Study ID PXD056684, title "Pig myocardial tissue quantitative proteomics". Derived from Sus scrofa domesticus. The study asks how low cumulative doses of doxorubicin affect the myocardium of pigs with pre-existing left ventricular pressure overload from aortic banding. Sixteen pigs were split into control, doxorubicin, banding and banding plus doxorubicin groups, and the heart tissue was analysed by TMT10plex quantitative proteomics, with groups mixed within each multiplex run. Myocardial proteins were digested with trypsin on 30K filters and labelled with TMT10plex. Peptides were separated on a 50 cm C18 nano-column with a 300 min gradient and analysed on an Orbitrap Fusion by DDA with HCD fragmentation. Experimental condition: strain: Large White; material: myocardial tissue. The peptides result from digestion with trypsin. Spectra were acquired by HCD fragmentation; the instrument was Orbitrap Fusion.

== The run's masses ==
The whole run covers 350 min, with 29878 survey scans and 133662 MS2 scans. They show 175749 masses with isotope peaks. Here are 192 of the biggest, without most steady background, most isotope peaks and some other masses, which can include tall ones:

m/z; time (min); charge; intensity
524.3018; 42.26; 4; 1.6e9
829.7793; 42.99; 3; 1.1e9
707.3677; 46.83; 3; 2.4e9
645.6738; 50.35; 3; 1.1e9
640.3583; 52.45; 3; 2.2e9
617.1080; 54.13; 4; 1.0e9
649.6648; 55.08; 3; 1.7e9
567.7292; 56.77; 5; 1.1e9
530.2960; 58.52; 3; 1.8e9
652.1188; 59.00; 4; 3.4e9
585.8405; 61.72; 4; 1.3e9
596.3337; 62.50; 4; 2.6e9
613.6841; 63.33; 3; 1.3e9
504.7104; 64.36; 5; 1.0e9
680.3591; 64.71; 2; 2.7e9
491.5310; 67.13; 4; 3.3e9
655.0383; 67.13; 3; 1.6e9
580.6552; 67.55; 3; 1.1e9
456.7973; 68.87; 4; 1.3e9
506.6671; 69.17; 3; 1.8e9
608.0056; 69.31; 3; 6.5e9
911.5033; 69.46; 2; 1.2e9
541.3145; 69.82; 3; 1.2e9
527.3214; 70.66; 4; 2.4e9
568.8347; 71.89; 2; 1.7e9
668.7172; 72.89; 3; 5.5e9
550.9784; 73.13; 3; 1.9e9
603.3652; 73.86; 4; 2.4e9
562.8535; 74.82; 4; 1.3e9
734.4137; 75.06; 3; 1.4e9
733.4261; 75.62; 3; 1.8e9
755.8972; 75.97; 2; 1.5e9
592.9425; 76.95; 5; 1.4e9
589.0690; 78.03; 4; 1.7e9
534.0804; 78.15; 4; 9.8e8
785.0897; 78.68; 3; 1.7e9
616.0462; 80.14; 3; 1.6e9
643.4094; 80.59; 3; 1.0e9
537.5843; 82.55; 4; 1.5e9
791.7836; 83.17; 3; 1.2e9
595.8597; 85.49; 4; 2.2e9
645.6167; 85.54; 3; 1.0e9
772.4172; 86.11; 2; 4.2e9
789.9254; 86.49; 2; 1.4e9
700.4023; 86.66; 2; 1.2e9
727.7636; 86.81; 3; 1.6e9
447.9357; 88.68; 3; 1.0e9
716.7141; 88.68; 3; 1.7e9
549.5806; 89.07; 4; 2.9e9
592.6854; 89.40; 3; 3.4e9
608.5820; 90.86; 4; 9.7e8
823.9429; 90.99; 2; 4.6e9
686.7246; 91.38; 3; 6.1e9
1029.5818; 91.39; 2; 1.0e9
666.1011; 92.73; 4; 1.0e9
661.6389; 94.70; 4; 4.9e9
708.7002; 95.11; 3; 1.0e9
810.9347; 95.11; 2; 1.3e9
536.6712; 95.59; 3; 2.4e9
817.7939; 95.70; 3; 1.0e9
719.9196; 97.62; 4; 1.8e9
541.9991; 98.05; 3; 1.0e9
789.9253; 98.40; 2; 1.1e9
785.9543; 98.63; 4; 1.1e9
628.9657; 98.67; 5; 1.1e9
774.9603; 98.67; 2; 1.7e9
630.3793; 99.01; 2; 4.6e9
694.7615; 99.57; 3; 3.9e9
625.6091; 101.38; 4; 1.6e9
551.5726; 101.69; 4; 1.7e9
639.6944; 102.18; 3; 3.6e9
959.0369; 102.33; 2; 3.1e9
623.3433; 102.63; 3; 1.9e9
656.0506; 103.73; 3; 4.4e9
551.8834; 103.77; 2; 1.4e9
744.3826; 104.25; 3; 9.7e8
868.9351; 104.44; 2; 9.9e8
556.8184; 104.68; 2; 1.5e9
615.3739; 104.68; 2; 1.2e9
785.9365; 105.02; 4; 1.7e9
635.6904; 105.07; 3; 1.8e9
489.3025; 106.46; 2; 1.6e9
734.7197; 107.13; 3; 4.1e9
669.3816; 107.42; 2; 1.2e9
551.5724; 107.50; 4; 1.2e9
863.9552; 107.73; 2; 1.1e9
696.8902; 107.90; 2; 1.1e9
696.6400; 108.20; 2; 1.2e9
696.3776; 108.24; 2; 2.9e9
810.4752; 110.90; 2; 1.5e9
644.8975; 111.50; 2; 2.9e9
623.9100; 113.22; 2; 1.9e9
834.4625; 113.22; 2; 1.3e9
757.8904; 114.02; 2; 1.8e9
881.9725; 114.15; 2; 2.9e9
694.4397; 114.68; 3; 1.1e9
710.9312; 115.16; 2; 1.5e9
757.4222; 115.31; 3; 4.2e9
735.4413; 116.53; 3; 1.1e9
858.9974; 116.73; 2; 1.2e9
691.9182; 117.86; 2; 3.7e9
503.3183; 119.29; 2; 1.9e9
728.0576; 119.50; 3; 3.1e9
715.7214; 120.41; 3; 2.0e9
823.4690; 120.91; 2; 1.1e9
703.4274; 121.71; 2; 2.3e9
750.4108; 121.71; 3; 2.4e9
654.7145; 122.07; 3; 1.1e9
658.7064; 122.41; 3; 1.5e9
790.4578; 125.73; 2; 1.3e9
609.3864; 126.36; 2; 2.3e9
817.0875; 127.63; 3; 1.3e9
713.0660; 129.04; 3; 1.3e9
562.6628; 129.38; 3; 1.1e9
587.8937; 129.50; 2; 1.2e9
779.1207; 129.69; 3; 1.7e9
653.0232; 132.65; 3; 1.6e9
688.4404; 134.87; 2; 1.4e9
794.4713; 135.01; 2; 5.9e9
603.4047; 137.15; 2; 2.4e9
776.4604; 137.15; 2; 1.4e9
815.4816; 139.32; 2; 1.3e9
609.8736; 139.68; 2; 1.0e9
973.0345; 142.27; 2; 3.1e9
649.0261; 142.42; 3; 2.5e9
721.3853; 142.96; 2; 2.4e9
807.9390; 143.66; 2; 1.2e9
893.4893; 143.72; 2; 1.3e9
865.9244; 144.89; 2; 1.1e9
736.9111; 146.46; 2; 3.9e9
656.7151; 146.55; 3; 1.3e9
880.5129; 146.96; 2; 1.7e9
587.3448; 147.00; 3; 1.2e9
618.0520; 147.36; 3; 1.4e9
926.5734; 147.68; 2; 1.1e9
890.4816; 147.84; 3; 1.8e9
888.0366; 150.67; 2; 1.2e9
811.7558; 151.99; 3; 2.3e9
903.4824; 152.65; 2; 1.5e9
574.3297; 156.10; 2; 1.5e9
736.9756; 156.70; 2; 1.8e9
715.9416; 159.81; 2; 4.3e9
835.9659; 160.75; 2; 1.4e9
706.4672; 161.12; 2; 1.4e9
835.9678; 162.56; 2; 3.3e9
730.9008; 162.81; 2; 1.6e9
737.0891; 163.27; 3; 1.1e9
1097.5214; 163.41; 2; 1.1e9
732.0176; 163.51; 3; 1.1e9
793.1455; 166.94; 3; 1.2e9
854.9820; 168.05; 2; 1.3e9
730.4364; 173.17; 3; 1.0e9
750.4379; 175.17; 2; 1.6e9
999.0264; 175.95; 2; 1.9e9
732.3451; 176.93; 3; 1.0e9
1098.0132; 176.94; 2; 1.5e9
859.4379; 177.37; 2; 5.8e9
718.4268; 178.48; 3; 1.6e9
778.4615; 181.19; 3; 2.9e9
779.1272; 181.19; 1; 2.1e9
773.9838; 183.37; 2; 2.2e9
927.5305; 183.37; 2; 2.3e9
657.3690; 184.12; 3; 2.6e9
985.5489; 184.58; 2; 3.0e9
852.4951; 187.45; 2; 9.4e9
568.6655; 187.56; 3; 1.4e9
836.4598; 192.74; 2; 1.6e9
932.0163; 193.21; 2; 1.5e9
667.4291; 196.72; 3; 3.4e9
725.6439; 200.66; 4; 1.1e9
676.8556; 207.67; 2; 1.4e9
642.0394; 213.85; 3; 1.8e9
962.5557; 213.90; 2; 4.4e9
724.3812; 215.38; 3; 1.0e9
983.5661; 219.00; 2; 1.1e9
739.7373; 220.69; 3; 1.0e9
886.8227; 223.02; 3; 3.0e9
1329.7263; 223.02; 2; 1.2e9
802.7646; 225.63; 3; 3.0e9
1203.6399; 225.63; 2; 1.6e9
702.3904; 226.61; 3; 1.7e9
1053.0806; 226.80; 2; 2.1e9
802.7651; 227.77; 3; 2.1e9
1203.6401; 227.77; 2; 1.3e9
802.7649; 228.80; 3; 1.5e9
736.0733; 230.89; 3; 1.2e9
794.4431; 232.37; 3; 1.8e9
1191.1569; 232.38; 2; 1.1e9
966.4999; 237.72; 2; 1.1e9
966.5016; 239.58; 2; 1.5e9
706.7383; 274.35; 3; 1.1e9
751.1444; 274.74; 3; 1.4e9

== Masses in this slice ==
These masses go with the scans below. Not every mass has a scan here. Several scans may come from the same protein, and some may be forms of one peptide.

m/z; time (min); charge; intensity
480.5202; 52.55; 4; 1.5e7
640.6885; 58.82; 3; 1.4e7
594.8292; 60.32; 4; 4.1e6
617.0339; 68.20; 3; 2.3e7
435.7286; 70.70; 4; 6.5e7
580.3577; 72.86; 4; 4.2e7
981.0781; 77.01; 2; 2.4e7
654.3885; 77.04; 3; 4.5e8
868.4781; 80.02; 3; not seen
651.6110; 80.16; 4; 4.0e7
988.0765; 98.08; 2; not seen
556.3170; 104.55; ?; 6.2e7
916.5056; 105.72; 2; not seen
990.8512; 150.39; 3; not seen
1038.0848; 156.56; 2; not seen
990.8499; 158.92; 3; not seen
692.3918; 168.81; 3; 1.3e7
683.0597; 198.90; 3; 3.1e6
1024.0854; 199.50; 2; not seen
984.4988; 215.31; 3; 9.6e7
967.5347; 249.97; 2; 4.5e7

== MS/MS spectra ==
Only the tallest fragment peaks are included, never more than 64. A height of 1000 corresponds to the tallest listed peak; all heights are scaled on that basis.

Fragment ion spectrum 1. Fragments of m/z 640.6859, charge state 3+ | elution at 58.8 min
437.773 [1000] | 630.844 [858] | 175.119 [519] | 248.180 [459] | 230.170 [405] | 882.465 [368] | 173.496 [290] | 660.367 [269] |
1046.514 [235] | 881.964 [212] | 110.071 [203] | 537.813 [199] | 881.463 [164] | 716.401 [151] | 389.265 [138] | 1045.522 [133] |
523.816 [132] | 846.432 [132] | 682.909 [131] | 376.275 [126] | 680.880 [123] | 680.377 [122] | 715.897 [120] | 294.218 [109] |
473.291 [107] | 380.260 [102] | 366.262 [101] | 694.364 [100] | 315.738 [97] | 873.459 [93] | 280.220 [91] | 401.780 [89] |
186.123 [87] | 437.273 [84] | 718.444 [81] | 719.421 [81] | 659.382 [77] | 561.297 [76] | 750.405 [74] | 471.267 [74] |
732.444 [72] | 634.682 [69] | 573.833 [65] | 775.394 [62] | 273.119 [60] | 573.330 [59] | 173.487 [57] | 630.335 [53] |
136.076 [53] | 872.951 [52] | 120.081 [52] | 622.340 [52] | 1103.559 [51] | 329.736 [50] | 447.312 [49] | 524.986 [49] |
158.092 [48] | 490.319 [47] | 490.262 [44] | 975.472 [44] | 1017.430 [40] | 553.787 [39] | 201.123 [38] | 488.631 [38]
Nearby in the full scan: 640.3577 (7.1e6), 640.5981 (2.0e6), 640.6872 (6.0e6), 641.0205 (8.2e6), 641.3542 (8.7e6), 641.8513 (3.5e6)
Peptide call: [TMT6plex]-K[TMT6plex]ATDAEADVASLN[Deamidated]R
Certainty: confident, 99%
Also possible: n/a
Peaks accounted for:
| m/z | ion |
|---|---|
| 437.773 | b4++ |
| 630.844 | b8++ |
| 175.119 | y1 |
| 230.170 | cleaved tag |
| 660.367 | y6 |
| 1046.514 | y10 |
| 537.813 | b6++ |
| 716.401 | b10++ iso1 |
| 846.432 | y8 |
| 680.880 | b9++ iso1 |
| 680.377 | b9++ |
| 715.897 | b10++ |
| 294.218 | b1++ |
| 473.291 | b5++ |
| 380.260 | b3++ |
| 561.297 | y5 |
| 750.405 | b11-H2O++ |
| 634.682 | p-H2O+++ |
| 573.833 | b7++ iso1 |
| 775.394 | y7 |
| 273.119 | y2-NH3 |
| 573.330 | b7++ |
| 329.736 | b2++ |
| 158.092 | y1-NH3 |
| 490.262 | y4 |
| 975.472 | y9 |
| 201.123 | int(SL) |

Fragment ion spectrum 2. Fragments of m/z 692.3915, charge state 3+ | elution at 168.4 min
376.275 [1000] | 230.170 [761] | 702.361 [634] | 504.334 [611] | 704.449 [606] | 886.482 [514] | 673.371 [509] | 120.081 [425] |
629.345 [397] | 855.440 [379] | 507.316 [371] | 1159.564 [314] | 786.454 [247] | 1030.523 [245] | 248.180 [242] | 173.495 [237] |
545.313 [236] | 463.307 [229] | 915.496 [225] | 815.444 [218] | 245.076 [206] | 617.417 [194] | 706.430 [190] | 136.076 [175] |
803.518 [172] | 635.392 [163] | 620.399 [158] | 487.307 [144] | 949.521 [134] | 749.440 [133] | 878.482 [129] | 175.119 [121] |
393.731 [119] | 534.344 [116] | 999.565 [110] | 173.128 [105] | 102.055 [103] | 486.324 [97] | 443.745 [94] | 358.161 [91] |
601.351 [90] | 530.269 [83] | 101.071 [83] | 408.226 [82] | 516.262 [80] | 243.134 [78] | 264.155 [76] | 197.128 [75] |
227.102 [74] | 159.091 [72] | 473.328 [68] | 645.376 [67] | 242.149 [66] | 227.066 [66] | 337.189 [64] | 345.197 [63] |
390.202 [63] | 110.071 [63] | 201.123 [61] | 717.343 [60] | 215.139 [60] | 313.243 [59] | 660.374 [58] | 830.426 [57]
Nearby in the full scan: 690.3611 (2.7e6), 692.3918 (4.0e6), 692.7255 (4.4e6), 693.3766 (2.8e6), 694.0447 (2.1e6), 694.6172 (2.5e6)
Peptide call: [TMT6plex]-SK[Succinyl]QLEDELVSLQK[TMT6plex]
Certainty: fairly confident, 90%
Also possible: n/a
Peaks accounted for:
| m/z | ion |
|---|---|
| 376.275 | y1 |
| 230.170 | cleaved tag |
| 504.334 | y2 |
| 704.449 | y4 |
| 673.371 | b3 |
| 1159.564 | b7 |
| 786.454 | b4 |
| 1030.523 | b6 |
| 545.313 | b2 |
| 915.496 | b5 |
| 617.417 | y3 |
| 803.518 | y5 |
| 487.307 | y2-NH3 |
| 393.731 | b4++ |
| 102.055 | imm. E |
| 486.324 | y2-H2O |
| 358.161 | int(LED) |
| 101.071 | imm. Q |
| 264.155 | b2-H2O++ |
| 645.376 | a3 |
| 337.189 | b3++ |

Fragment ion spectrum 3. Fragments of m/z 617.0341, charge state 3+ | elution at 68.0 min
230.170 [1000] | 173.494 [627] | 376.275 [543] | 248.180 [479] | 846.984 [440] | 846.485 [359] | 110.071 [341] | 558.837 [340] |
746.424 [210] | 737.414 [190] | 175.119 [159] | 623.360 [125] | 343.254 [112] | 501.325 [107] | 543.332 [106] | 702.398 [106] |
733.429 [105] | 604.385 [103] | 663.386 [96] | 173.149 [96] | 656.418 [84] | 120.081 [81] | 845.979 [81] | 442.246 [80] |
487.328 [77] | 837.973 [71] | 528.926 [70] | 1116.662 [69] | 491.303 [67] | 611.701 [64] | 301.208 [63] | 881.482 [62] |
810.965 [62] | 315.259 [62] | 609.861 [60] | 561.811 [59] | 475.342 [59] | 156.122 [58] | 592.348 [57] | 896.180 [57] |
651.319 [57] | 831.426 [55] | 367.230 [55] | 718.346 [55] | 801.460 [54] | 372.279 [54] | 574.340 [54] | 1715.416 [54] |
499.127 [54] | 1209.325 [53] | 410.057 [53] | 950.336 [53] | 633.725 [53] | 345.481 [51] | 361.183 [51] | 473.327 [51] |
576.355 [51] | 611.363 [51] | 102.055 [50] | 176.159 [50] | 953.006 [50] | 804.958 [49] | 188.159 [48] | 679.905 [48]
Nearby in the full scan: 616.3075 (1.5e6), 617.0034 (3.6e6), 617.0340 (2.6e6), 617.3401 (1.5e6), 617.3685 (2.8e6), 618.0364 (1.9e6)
Peptide call: [TMT6plex]-LK[TMT6plex]ATEDELDK[TMT6plex]
Certainty: confident, 99%
Also possible: n/a
Peaks accounted for:
| m/z | ion |
|---|---|
| 230.170 | cleaved tag |
| 376.275 | y1 |
| 558.837 | b6++ |
| 737.414 | b9++ |
| 623.360 | b7++ |
| 343.254 | b1 |
| 501.325 | b5++ |
| 733.429 | y4 |
| 604.385 | y3 |
| 1116.662 | b6 |
| 491.303 | y2 |
| 611.701 | p-NH3+++ iso1 |
| 315.259 | a1 |
| 831.426 | y5-NH3 |
| 611.363 | p-NH3+++ |
| 102.055 | imm. E |
| 679.905 | b8++ |
Further peaks fit a co-eluting peptide: [TMT6plex]-VVDLM[Oxidation]VHM[Oxidation]ASK[TMT6plex]E, charge 3, m/z 617.00; its peaks: b3 543.332, y3 592.348, b4 656.418, y4 663.386

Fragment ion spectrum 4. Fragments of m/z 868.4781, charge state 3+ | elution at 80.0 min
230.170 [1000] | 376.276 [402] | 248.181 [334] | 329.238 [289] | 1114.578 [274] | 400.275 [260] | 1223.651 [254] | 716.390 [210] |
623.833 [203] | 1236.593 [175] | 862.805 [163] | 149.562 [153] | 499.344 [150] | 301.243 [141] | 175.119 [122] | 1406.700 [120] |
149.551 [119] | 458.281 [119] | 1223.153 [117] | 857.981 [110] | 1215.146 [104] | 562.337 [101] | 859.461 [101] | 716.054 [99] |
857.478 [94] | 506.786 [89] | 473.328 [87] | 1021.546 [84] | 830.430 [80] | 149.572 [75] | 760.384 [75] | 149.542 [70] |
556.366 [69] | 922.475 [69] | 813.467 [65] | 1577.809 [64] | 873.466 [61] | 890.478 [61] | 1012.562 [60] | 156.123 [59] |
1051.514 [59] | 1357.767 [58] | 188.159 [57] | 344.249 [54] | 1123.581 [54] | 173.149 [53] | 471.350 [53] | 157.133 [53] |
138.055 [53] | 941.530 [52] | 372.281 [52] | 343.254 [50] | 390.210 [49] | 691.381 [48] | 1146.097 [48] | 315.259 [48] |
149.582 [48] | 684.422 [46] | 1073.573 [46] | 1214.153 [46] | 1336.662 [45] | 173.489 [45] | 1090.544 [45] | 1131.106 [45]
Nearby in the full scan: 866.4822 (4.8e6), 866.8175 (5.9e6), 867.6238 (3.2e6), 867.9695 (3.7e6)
Peptide call: [TMT6plex]-LDK[TMT6plex]ENALDRAEQAEADK[TMT6plex]
Certainty: tentative, 50%
Also possible: [TMT6plex]-LDK[TMT6plex]ENAIDRAEQAEADK[TMT6plex] (tentative, 50%)
Peaks accounted for under the best match:
| m/z | ion |
|---|---|
| 230.170 | cleaved tag |
| 376.276 | y1 |
| 1114.578 | b16++ |
| 716.390 | y15+++ iso1 |
| 623.833 | y9++ |
| 862.805 | p-NH3+++ |
| 458.281 | b2 |
| 857.981 | b11++ iso1 |
| 562.337 | y3 |
| 716.054 | y15+++ |
| 857.478 | b11++ |
| 1021.546 | b14++ |
| 830.430 | y13++ |
| 890.478 | y6 |
| 1357.767 | b8 |
| 343.254 | b1 |
| 691.381 | y4 |
| 315.259 | a1 |
| 1073.573 | y15++ |
| 1090.544 | y8 |

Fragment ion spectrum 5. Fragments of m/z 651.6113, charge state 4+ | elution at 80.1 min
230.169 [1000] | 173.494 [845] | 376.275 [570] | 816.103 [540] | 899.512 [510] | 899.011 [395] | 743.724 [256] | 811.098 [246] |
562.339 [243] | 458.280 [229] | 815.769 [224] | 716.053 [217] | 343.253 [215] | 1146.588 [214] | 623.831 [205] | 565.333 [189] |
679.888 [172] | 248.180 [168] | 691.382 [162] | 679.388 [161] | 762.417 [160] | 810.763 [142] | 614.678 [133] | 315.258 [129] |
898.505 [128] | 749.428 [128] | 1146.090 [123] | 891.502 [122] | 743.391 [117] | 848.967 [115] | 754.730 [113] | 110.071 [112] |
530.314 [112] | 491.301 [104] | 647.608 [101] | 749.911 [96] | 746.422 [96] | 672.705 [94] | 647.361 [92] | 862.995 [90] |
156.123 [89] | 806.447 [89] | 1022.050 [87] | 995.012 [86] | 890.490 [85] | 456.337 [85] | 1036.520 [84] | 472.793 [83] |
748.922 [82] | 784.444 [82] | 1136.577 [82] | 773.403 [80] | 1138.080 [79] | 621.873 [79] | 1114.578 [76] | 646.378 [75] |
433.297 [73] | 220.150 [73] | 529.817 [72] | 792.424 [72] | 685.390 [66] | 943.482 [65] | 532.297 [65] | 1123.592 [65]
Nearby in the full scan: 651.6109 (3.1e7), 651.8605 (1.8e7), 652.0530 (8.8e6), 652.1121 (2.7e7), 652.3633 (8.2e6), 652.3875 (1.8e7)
Peptide call: [TMT6plex]-LDK[TMT6plex]ENALDRAEQAEADK[TMT6plex]
Certainty: tentative, 50%
Also possible: [TMT6plex]-LDK[TMT6plex]ENAIDRAEQAEADK[TMT6plex] (tentative, 50%)
Peaks accounted for under the best match:
| m/z | ion |
|---|---|
| 230.169 | cleaved tag |
| 376.275 | y1 |
| 743.724 | b16+++ iso1 |
| 562.339 | y3 |
| 458.280 | b2 |
| 716.053 | y15+++ |
| 343.253 | b1 |
| 623.831 | y9++ |
| 565.333 | b6++ |
| 679.888 | b8++ iso1 |
| 691.382 | y4 |
| 679.388 | b8++ |
| 762.417 | y5 |
| 614.678 | b12+++ |
| 315.258 | a1 |
| 749.428 | b9-NH3++ iso1 |
| 743.391 | b16+++ |
| 848.967 | b11-NH3++ |
| 491.301 | y2 |
| 472.793 | b4++ |
| 748.922 | b9-NH3++ |
| 784.444 | b10-NH3++ |
| 773.403 | y12++ |
| 621.873 | b7++ |
| 1114.578 | b16++ |
| 529.817 | b5++ |

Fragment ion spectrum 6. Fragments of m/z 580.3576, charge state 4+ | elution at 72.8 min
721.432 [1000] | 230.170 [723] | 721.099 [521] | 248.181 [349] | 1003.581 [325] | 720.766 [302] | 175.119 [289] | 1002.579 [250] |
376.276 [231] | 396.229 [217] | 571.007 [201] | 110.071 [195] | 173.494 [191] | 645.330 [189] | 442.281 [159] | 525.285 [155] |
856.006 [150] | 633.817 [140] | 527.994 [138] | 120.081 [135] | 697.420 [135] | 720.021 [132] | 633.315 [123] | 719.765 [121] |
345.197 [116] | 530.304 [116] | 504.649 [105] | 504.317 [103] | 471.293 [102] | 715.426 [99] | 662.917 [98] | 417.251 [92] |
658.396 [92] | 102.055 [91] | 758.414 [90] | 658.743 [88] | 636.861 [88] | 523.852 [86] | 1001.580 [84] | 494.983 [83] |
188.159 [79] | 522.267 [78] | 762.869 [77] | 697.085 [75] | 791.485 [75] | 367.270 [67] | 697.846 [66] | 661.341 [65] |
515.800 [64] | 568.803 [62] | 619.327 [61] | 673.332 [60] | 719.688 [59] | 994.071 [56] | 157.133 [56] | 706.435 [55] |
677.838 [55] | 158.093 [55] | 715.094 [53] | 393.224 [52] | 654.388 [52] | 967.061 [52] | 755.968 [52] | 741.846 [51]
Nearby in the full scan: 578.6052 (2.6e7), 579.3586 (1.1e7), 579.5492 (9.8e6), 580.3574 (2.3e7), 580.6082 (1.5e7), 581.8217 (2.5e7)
Peptide call: [TMT6plex]-DAQEK[TMT6plex]LELAEK[TMT6plex]K[TMT6plex]
Certainty: fairly confident, 90%
Also possible: n/a
Peaks accounted for:
| m/z | ion |
|---|---|
| 230.170 | cleaved tag |
| 376.276 | y1 |
| 345.197 | b1 |
| 102.055 | imm. E |
| 658.743 | y11+++ |
| 636.861 | b7++ |
| 523.852 | y5++ |
| 367.270 | y2++ |
| 515.800 | b5++ |
| 673.332 | b4 |

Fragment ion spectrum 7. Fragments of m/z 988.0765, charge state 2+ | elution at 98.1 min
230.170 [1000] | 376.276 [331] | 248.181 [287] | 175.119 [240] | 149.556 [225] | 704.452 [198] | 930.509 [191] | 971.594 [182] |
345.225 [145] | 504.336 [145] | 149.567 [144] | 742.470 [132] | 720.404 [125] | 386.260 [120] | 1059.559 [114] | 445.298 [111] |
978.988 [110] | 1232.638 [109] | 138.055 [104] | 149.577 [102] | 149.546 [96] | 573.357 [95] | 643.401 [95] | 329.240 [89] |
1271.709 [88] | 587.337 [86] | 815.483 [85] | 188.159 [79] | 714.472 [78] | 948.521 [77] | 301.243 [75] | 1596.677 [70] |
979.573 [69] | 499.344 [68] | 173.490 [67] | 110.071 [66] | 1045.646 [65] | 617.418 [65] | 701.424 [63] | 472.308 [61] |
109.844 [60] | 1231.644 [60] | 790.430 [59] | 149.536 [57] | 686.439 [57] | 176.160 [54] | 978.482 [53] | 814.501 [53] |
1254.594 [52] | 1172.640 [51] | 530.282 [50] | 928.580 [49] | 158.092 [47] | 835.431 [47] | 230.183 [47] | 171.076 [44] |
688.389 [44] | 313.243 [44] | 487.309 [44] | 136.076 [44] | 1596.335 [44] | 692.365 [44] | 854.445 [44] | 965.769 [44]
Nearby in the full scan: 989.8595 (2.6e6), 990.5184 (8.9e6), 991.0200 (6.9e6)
Against scan 2, the neutral mass is about 100.01 Da lighter. Shared peaks include scan 2's y1, y2, y3 and y4. Moved by the same mass: scan 2's b2 to 445.298, b3 to 573.357, b4 to 686.439, b5 to 815.483, b6 to 930.509.
Peptide call: SK[TMT6plex]QLEDELVSLQK[TMT6plex]
Certainty: confident, 99%
Also possible: n/a
Peaks accounted for:
| m/z | ion |
|---|---|
| 230.170 | cleaved tag |
| 376.276 | y1 |
| 704.452 | y4 |
| 930.509 | b6 |
| 504.336 | y2 |
| 1059.559 | b7 |
| 445.298 | b2 |
| 573.357 | b3 |
| 1271.709 | b9 |
| 815.483 | b5 |
| 979.573 | p-NH3++ |
| 1045.646 | y7 |
| 617.418 | y3 |
| 686.439 | b4 |
| 1172.640 | b8 |
| 530.282 | b7++ |
| 487.309 | y2-NH3 |

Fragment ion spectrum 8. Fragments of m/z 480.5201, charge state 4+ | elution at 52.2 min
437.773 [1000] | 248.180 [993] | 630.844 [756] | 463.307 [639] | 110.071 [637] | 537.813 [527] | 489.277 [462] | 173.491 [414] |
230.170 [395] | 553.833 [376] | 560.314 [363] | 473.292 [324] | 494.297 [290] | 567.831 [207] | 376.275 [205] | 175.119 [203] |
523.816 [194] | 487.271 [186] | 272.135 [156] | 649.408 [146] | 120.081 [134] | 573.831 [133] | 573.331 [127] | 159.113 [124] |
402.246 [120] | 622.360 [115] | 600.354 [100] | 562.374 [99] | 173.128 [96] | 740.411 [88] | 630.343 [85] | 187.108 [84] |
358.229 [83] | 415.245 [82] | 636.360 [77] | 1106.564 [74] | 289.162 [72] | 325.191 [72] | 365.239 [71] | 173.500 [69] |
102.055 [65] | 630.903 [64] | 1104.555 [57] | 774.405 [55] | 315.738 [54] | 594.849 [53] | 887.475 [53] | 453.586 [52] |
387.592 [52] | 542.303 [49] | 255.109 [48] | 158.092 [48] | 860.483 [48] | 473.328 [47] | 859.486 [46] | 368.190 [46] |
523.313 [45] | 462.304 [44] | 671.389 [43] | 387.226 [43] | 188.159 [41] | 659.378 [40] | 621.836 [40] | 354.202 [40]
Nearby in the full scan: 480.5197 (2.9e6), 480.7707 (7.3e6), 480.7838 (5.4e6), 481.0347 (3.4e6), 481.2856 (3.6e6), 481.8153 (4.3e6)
Compared with scan 1, this peptide measures about 0.98 Da lighter. The peaks in common include that scan's b4++, b5++, b6++, b7++, b8++ and y1. Shifted by that mass: that scan's y4 to 489.277, y5 to 560.314, y6 to 659.378, y7 to 774.405.
Peptide call: [TMT6plex]-K[TMT6plex]ATDAEADVASLNR
Certainty: confident, 99%
Also possible: n/a
Peaks accounted for:
| m/z | ion |
|---|---|
| 437.773 | b4++ |
| 630.844 | b8++ |
| 537.813 | b6++ |
| 489.277 | y4 |
| 230.170 | cleaved tag |
| 560.314 | y5 |
| 473.292 | b5++ |
| 175.119 | y1 |
| 272.135 | y2-NH3 |
| 573.831 | b7++ iso1 |
| 573.331 | b7++ |
| 402.246 | y3 |
| 289.162 | y2 |
| 102.055 | imm. E |
| 774.405 | y7 |
| 542.303 | y5-H2O |
| 158.092 | y1-NH3 |
| 659.378 | y6 |
| 621.836 | b8-H2O++ |

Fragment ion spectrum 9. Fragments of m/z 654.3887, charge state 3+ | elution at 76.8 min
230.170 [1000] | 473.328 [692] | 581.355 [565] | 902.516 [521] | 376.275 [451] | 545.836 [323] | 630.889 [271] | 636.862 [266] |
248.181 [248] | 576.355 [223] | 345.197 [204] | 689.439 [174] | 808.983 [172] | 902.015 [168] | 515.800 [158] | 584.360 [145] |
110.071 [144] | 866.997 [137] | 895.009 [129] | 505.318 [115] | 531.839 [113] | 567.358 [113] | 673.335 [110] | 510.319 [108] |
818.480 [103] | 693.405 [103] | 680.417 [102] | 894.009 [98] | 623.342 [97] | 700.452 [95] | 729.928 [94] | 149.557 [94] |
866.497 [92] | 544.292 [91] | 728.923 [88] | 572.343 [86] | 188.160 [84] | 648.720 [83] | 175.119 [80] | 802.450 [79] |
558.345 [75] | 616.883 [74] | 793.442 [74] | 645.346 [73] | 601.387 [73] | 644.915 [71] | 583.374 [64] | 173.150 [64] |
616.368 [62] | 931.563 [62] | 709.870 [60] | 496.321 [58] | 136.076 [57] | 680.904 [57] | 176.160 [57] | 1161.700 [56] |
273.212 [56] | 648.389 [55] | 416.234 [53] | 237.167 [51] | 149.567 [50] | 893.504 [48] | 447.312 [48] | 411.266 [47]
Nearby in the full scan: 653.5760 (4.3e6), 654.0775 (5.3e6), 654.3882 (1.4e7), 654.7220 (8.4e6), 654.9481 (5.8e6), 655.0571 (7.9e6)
Against scan 6, the neutral mass is about 357.26 Da lighter. Recurring here: that scan's b1, b4, b5++, b7++ and y1.
Peptide call: [TMT6plex]-DAQEK[TMT6plex]LELAEK[TMT6plex]
Certainty: confident, 99%
Also possible: n/a
Peaks accounted for:
| m/z | ion |
|---|---|
| 230.170 | cleaved tag |
| 376.275 | y1 |
| 636.862 | b7++ |
| 576.355 | y3 |
| 345.197 | b1 |
| 689.439 | y4 |
| 808.983 | y10++ |
| 515.800 | b5++ |
| 505.318 | y2 |
| 673.335 | b4 |
| 818.480 | y5 |
| 693.405 | b8++ |
| 544.292 | b3 |
| 728.923 | b9++ |
| 572.343 | b6++ |
| 648.720 | p-H2O+++ iso1 |
| 558.345 | y3-H2O |
| 793.442 | b10++ |
| 644.915 | y7++ |
| 931.563 | y6 |
| 648.389 | p-H2O+++ |
| 416.234 | b2 |

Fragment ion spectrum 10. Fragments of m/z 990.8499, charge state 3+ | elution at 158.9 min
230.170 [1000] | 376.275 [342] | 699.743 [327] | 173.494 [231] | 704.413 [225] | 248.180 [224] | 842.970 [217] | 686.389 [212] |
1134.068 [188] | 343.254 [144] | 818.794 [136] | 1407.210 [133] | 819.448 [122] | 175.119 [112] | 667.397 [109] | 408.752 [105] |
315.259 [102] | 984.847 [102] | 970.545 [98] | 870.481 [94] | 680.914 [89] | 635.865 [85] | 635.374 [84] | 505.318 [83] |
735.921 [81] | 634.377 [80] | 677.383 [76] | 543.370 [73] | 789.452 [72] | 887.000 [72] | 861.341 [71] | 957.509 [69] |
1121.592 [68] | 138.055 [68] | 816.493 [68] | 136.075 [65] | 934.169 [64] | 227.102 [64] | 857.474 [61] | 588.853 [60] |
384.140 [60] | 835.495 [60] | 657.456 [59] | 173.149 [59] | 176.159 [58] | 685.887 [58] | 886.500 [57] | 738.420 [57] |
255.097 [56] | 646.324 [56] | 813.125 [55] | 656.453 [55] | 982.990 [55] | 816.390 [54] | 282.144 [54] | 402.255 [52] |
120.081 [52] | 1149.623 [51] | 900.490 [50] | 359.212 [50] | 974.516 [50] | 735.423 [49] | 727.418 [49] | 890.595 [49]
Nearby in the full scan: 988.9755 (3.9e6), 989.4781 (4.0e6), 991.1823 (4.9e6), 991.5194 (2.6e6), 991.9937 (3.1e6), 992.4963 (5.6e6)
Peptide call: [TMT6plex]-ATEDELDK[Succinyl]YSEALK[TMT6plex]DAQEK[TMT6plex]
Certainty: leaning, 80%
Also possible: n/a
Peaks accounted for:
| m/z | ion |
|---|---|
| 230.170 | cleaved tag |
| 376.275 | y1 |
| 704.413 | y4 |
| 1134.068 | b15++ |
| 819.448 | y5 |
| 984.847 | p-H2O+++ |
| 870.481 | y11++ |
| 680.914 | y8++ |
| 505.318 | y2 |
| 136.075 | imm. Y |
| 588.853 | y6++ |
| 646.324 | b4 |
| 402.255 | b2 |

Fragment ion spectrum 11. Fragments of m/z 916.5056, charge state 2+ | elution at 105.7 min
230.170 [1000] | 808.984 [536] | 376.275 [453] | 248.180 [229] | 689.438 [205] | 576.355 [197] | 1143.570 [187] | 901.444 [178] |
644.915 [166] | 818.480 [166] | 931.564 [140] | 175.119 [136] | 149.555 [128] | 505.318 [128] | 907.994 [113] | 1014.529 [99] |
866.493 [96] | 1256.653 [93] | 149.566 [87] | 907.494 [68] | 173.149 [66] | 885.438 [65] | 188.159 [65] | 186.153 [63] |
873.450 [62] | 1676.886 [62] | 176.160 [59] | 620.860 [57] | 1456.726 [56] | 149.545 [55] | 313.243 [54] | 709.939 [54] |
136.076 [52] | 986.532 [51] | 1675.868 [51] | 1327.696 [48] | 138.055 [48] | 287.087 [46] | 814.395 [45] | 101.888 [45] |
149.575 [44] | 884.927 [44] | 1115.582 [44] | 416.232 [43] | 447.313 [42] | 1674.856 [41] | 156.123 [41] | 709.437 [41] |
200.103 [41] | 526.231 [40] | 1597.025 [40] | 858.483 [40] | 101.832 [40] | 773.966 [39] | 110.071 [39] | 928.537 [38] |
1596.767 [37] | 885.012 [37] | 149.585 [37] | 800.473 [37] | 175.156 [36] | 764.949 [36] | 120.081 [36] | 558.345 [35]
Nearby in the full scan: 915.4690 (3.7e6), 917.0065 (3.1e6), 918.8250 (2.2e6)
Relative to scan 9, the neutral mass is about 129.15 Da lighter. Recurring here: scan 9's b2, y1, y2, y3, y4, y5 and y6.
Peptide call: [TMT6plex]-DAQEK[Succinyl]LELAEK[TMT6plex]
Certainty: fairly confident, 90%
Also possible: n/a
Peaks accounted for:
| m/z | ion |
|---|---|
| 230.170 | cleaved tag |
| 376.275 | y1 |
| 689.438 | y4 |
| 576.355 | y3 |
| 1143.570 | b7 |
| 901.444 | b5 |
| 818.480 | y5 |
| 931.564 | y6 |
| 505.318 | y2 |
| 907.994 | p-NH3++ |
| 1014.529 | b6 |
| 1256.653 | b8 |
| 907.494 | p-H2O++ |
| 873.450 | a5 |
| 1456.726 | b10 |
| 986.532 | a6 |
| 1327.696 | b9 |
| 1115.582 | a7 |
| 416.232 | b2 |
| 800.473 | y5-H2O |
| 558.345 | y3-H2O |

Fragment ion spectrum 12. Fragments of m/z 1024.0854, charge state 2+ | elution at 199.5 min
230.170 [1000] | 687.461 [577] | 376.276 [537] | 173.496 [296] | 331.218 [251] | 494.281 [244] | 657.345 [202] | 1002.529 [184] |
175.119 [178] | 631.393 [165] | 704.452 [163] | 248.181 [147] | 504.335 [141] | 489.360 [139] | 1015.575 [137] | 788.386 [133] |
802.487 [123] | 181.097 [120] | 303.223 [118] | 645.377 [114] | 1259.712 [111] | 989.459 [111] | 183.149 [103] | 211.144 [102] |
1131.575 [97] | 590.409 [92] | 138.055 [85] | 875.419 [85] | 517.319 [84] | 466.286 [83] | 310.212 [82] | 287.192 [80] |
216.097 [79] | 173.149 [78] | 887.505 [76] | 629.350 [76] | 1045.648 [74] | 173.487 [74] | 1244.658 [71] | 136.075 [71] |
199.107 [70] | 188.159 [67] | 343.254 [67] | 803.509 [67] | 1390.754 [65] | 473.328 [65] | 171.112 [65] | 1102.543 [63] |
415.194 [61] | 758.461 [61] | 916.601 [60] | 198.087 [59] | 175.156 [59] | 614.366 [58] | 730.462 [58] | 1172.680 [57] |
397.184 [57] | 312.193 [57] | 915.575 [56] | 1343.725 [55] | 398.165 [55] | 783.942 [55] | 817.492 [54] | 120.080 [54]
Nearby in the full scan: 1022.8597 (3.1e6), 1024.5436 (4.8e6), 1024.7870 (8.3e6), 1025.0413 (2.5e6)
Relative to scan 7, this peptide measures about 72.02 Da heavier. Recurring here: that scan's y1, y2, y4 and y7. Shifted by that mass: scan 7's b2 to 517.319, b3 to 645.377, b4 to 758.461, b5 to 887.505, b6 to 1002.529.
Peptide call: [TMT6plex]-SK[Lactyl]QLEDELVSLQK[TMT6plex]
Certainty: leaning, 75%
Also possible: n/a
Peaks accounted for:
| m/z | ion |
|---|---|
| 230.170 | cleaved tag |
| 376.276 | y1 |
| 1002.529 | b6 |
| 704.452 | y4 |
| 504.335 | y2 |
| 1015.575 | p-NH3++ |
| 645.377 | b3 |
| 1131.575 | b7 |
| 517.319 | b2 |
| 887.505 | b5 |
| 1045.648 | y7 |
| 1244.658 | b8 |
| 758.461 | b4 |
| 916.601 | y6 |
| 730.462 | a4 |
| 1343.725 | b9 |

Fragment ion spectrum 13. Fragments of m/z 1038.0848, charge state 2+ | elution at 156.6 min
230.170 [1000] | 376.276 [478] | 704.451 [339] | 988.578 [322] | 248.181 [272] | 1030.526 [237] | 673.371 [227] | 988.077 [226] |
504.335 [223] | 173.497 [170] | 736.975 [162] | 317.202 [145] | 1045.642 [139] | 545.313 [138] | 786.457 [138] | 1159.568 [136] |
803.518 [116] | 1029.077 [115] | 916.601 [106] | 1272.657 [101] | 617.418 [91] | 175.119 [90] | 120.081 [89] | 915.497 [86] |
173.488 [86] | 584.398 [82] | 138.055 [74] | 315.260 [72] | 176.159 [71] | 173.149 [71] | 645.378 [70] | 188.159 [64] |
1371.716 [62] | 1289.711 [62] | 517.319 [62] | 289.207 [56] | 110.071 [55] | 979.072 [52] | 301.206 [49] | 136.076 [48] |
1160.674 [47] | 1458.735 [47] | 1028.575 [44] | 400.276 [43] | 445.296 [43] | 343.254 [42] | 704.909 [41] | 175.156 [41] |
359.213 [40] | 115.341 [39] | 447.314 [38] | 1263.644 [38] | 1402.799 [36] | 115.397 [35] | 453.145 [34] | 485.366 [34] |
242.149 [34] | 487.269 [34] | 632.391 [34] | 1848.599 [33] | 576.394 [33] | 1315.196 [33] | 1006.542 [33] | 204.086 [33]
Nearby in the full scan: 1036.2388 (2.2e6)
Same neutral mass as scan 2, at another charge, but 12 min earlier. Shared peaks include scan 2's b5, b6, b7, y1, y2, y3, y4 and y5.
Peptide call: [TMT6plex]-SK[Succinyl]QLEDELVSLQK[TMT6plex]
Certainty: fairly confident, 90%
Also possible: n/a
Peaks accounted for:
| m/z | ion |
|---|---|
| 230.170 | cleaved tag |
| 376.276 | y1 |
| 704.451 | y4 |
| 1030.526 | b6 |
| 673.371 | b3 |
| 504.335 | y2 |
| 317.202 | b1 |
| 1045.642 | y7 |
| 545.313 | b2 |
| 786.457 | b4 |
| 1159.568 | b7 |
| 803.518 | y5 |
| 1029.077 | p-H2O++ |
| 916.601 | y6 |
| 1272.657 | b8 |
| 617.418 | y3 |
| 915.497 | b5 |
| 645.378 | a3 |
| 1371.716 | b9 |
| 1289.711 | y9 |
| 517.319 | a2 |
| 289.207 | a1 |
| 1160.674 | y8 |
| 1402.799 | y10 |
| 242.149 | int(QL) |

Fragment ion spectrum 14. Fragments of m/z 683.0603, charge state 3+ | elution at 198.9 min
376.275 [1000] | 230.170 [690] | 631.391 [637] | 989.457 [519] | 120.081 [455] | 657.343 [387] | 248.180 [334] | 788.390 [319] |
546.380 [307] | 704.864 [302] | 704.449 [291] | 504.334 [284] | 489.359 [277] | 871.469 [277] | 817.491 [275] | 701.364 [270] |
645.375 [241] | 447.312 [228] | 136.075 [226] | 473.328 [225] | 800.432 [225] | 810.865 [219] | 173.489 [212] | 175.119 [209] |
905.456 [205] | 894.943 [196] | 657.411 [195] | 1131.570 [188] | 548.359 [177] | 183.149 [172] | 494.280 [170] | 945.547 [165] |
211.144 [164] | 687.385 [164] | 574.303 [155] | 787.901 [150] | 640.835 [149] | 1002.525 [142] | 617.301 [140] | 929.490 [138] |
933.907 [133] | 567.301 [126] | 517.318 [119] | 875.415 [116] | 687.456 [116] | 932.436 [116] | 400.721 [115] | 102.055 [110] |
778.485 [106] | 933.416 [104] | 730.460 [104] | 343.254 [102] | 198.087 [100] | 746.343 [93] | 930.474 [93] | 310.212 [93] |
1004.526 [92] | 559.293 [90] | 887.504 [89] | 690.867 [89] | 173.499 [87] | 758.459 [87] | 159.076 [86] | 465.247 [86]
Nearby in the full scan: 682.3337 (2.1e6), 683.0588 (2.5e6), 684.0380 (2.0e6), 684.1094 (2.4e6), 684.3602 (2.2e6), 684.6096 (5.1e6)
Against scan 7, this peptide measures about 72.02 Da heavier. Recurring here: scan 7's y1, y2 and y4. Shifted by that mass: that scan's b2 to 517.318, b3 to 645.375, b4 to 758.459, b5 to 887.504, b6 to 1002.525.
Peptide call: [TMT6plex]-SK[Lactyl]QLEDELVSLQK[TMT6plex]
Certainty: leaning, 75%
Also possible: n/a
Peaks accounted for:
| m/z | ion |
|---|---|
| 376.275 | y1 |
| 230.170 | cleaved tag |
| 704.449 | y4 |
| 504.334 | y2 |
| 645.375 | b3 |
| 1131.570 | b7 |
| 1002.525 | b6 |
| 517.318 | b2 |
| 102.055 | imm. E |
| 730.460 | a4 |
| 887.504 | b5 |
| 758.459 | b4 |

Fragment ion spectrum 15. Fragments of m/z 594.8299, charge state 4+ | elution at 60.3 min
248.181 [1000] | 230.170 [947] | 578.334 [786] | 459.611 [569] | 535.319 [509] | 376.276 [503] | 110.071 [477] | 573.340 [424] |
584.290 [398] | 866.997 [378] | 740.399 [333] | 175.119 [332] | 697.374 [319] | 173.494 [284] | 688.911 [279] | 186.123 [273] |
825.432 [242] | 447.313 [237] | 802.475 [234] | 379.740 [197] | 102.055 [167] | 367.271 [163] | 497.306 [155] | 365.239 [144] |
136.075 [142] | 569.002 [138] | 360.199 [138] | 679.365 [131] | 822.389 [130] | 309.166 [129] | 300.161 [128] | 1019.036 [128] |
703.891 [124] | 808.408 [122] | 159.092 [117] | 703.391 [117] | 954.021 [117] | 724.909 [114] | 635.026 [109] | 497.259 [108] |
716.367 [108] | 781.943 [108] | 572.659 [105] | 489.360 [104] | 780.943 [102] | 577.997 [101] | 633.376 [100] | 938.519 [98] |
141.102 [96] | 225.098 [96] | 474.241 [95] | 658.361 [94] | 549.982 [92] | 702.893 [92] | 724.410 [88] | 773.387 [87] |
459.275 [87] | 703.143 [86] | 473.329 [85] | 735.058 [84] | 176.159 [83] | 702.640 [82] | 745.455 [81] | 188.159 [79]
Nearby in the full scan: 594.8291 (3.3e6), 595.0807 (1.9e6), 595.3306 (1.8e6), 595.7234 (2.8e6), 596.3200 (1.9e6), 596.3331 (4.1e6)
Peptide call: [TMT6plex]-EN[Deamidated]ALDRAEQAEADK[TMT6plex]K[TMT6plex]
Certainty: doubtful, 20%
Also possible: [TMT6plex]-EN[Deamidated]AIDRAEQAEADK[TMT6plex]K[TMT6plex] (doubtful, 20%)
Peaks accounted for under the best match:
| m/z | ion |
|---|---|
| 230.170 | cleaved tag |
| 376.276 | y1 |
| 102.055 | imm. E |
| 367.271 | y2++ |
| 822.389 | b13++ |
| 724.909 | y9++ iso1 |
| 635.026 | y13+++ |
| 474.241 | b2 |
| 658.361 | b4 |
| 724.410 | y9++ |
| 773.387 | b5 |

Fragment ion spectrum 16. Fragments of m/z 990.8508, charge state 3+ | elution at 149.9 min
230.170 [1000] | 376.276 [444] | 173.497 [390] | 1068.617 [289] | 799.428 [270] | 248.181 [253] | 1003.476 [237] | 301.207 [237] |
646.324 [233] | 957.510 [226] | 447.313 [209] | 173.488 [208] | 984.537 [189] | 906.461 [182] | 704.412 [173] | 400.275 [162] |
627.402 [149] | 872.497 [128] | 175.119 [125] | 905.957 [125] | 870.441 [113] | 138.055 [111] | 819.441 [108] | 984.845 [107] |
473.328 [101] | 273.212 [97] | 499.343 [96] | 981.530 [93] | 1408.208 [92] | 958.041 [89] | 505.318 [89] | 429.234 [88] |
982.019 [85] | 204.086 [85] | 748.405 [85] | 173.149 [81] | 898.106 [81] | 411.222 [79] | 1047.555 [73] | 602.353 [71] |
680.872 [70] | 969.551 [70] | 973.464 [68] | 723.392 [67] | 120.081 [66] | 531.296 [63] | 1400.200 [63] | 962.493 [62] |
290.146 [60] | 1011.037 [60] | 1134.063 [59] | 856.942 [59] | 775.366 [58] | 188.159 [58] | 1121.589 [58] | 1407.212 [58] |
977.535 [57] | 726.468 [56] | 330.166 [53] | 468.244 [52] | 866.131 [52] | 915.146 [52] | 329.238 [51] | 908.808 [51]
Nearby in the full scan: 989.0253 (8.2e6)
Peptide call: [TMT6plex]-ATEDELDK[TMT6plex]YSEALK[Succinyl]DAQEK[TMT6plex]
Certainty: fairly confident, 90%
Also possible: n/a
Peaks accounted for:
| m/z | ion |
|---|---|
| 230.170 | cleaved tag |
| 376.276 | y1 |
| 1003.476 | b7 |
| 301.207 | b1 |
| 646.324 | b4 |
| 984.537 | y12++ |
| 906.461 | b12++ iso1 |
| 704.412 | y4 |
| 905.957 | b12++ |
| 870.441 | b11++ |
| 819.441 | y5 |
| 984.845 | p-H2O+++ |
| 273.212 | a1 |
| 505.318 | y2 |
| 1047.555 | y6 |
| 680.872 | b8++ |
| 723.392 | int(DK[TMT6plex]YS) |
| 531.296 | b3 |
| 962.493 | b13++ |
| 1134.063 | b15++ |
| 775.366 | b5 |

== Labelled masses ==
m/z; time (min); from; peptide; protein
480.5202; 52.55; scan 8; [TMT6plex]-K[TMT6plex]ATDAEADVASLNR; TPM1
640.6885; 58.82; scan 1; [TMT6plex]-K[TMT6plex]ATDAEADVASLN[Deamidated]R; TPM1
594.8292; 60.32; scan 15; [TMT6plex]-EN[Deamidated]ALDRAEQAEADK[TMT6plex]K[TMT6plex] (only a guess); TPM1, if the peptide is right
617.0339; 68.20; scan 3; [TMT6plex]-LK[TMT6plex]ATEDELDK[TMT6plex]; TPM1
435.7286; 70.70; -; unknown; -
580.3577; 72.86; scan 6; [TMT6plex]-DAQEK[TMT6plex]LELAEK[TMT6plex]K[TMT6plex]; TPM1 (or a close relative)
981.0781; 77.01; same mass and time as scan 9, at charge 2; [TMT6plex]-DAQEK[TMT6plex]LELAEK[TMT6plex]; TPM1 (or a close relative)
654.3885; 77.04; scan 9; [TMT6plex]-DAQEK[TMT6plex]LELAEK[TMT6plex]; TPM1 (or a close relative)
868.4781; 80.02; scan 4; [TMT6plex]-LDK[TMT6plex]ENALDRAEQAEADK[TMT6plex] (I or L uncertain); TPM1
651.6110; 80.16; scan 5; [TMT6plex]-LDK[TMT6plex]ENALDRAEQAEADK[TMT6plex] (I or L uncertain); TPM1
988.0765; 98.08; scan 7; SK[TMT6plex]QLEDELVSLQK[TMT6plex]; a variant or close relative of TPM1
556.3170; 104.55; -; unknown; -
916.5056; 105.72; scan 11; [TMT6plex]-DAQEK[Succinyl]LELAEK[TMT6plex]; TPM1 (or a close relative)
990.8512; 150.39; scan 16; [TMT6plex]-ATEDELDK[TMT6plex]YSEALK[Succinyl]DAQEK[TMT6plex]; a variant or close relative of TPM1
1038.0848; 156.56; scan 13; [TMT6plex]-SK[Succinyl]QLEDELVSLQK[TMT6plex]; a variant or close relative of TPM1
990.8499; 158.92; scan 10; [TMT6plex]-ATEDELDK[Succinyl]YSEALK[TMT6plex]DAQEK[TMT6plex] (uncertain); a variant or close relative of TPM1, if the peptide is right
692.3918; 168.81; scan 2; [TMT6plex]-SK[Succinyl]QLEDELVSLQK[TMT6plex]; a variant or close relative of TPM1
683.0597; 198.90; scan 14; [TMT6plex]-SK[Lactyl]QLEDELVSLQK[TMT6plex] (uncertain); a variant or close relative of TPM1, if the peptide is right
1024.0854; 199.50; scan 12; [TMT6plex]-SK[Lactyl]QLEDELVSLQK[TMT6plex] (uncertain); a variant or close relative of TPM1, if the peptide is right
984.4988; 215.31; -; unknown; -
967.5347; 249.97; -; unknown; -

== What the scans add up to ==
- Scans 1, 2, 3, 4, 5, 6, 7, 8, 9, 11, 13 and 16: 7 peptides of Tropomyosin alpha-1 chain (TPM1, P42639) or of its close relatives. Scans 10, 12, 14 and 15 may belong here too.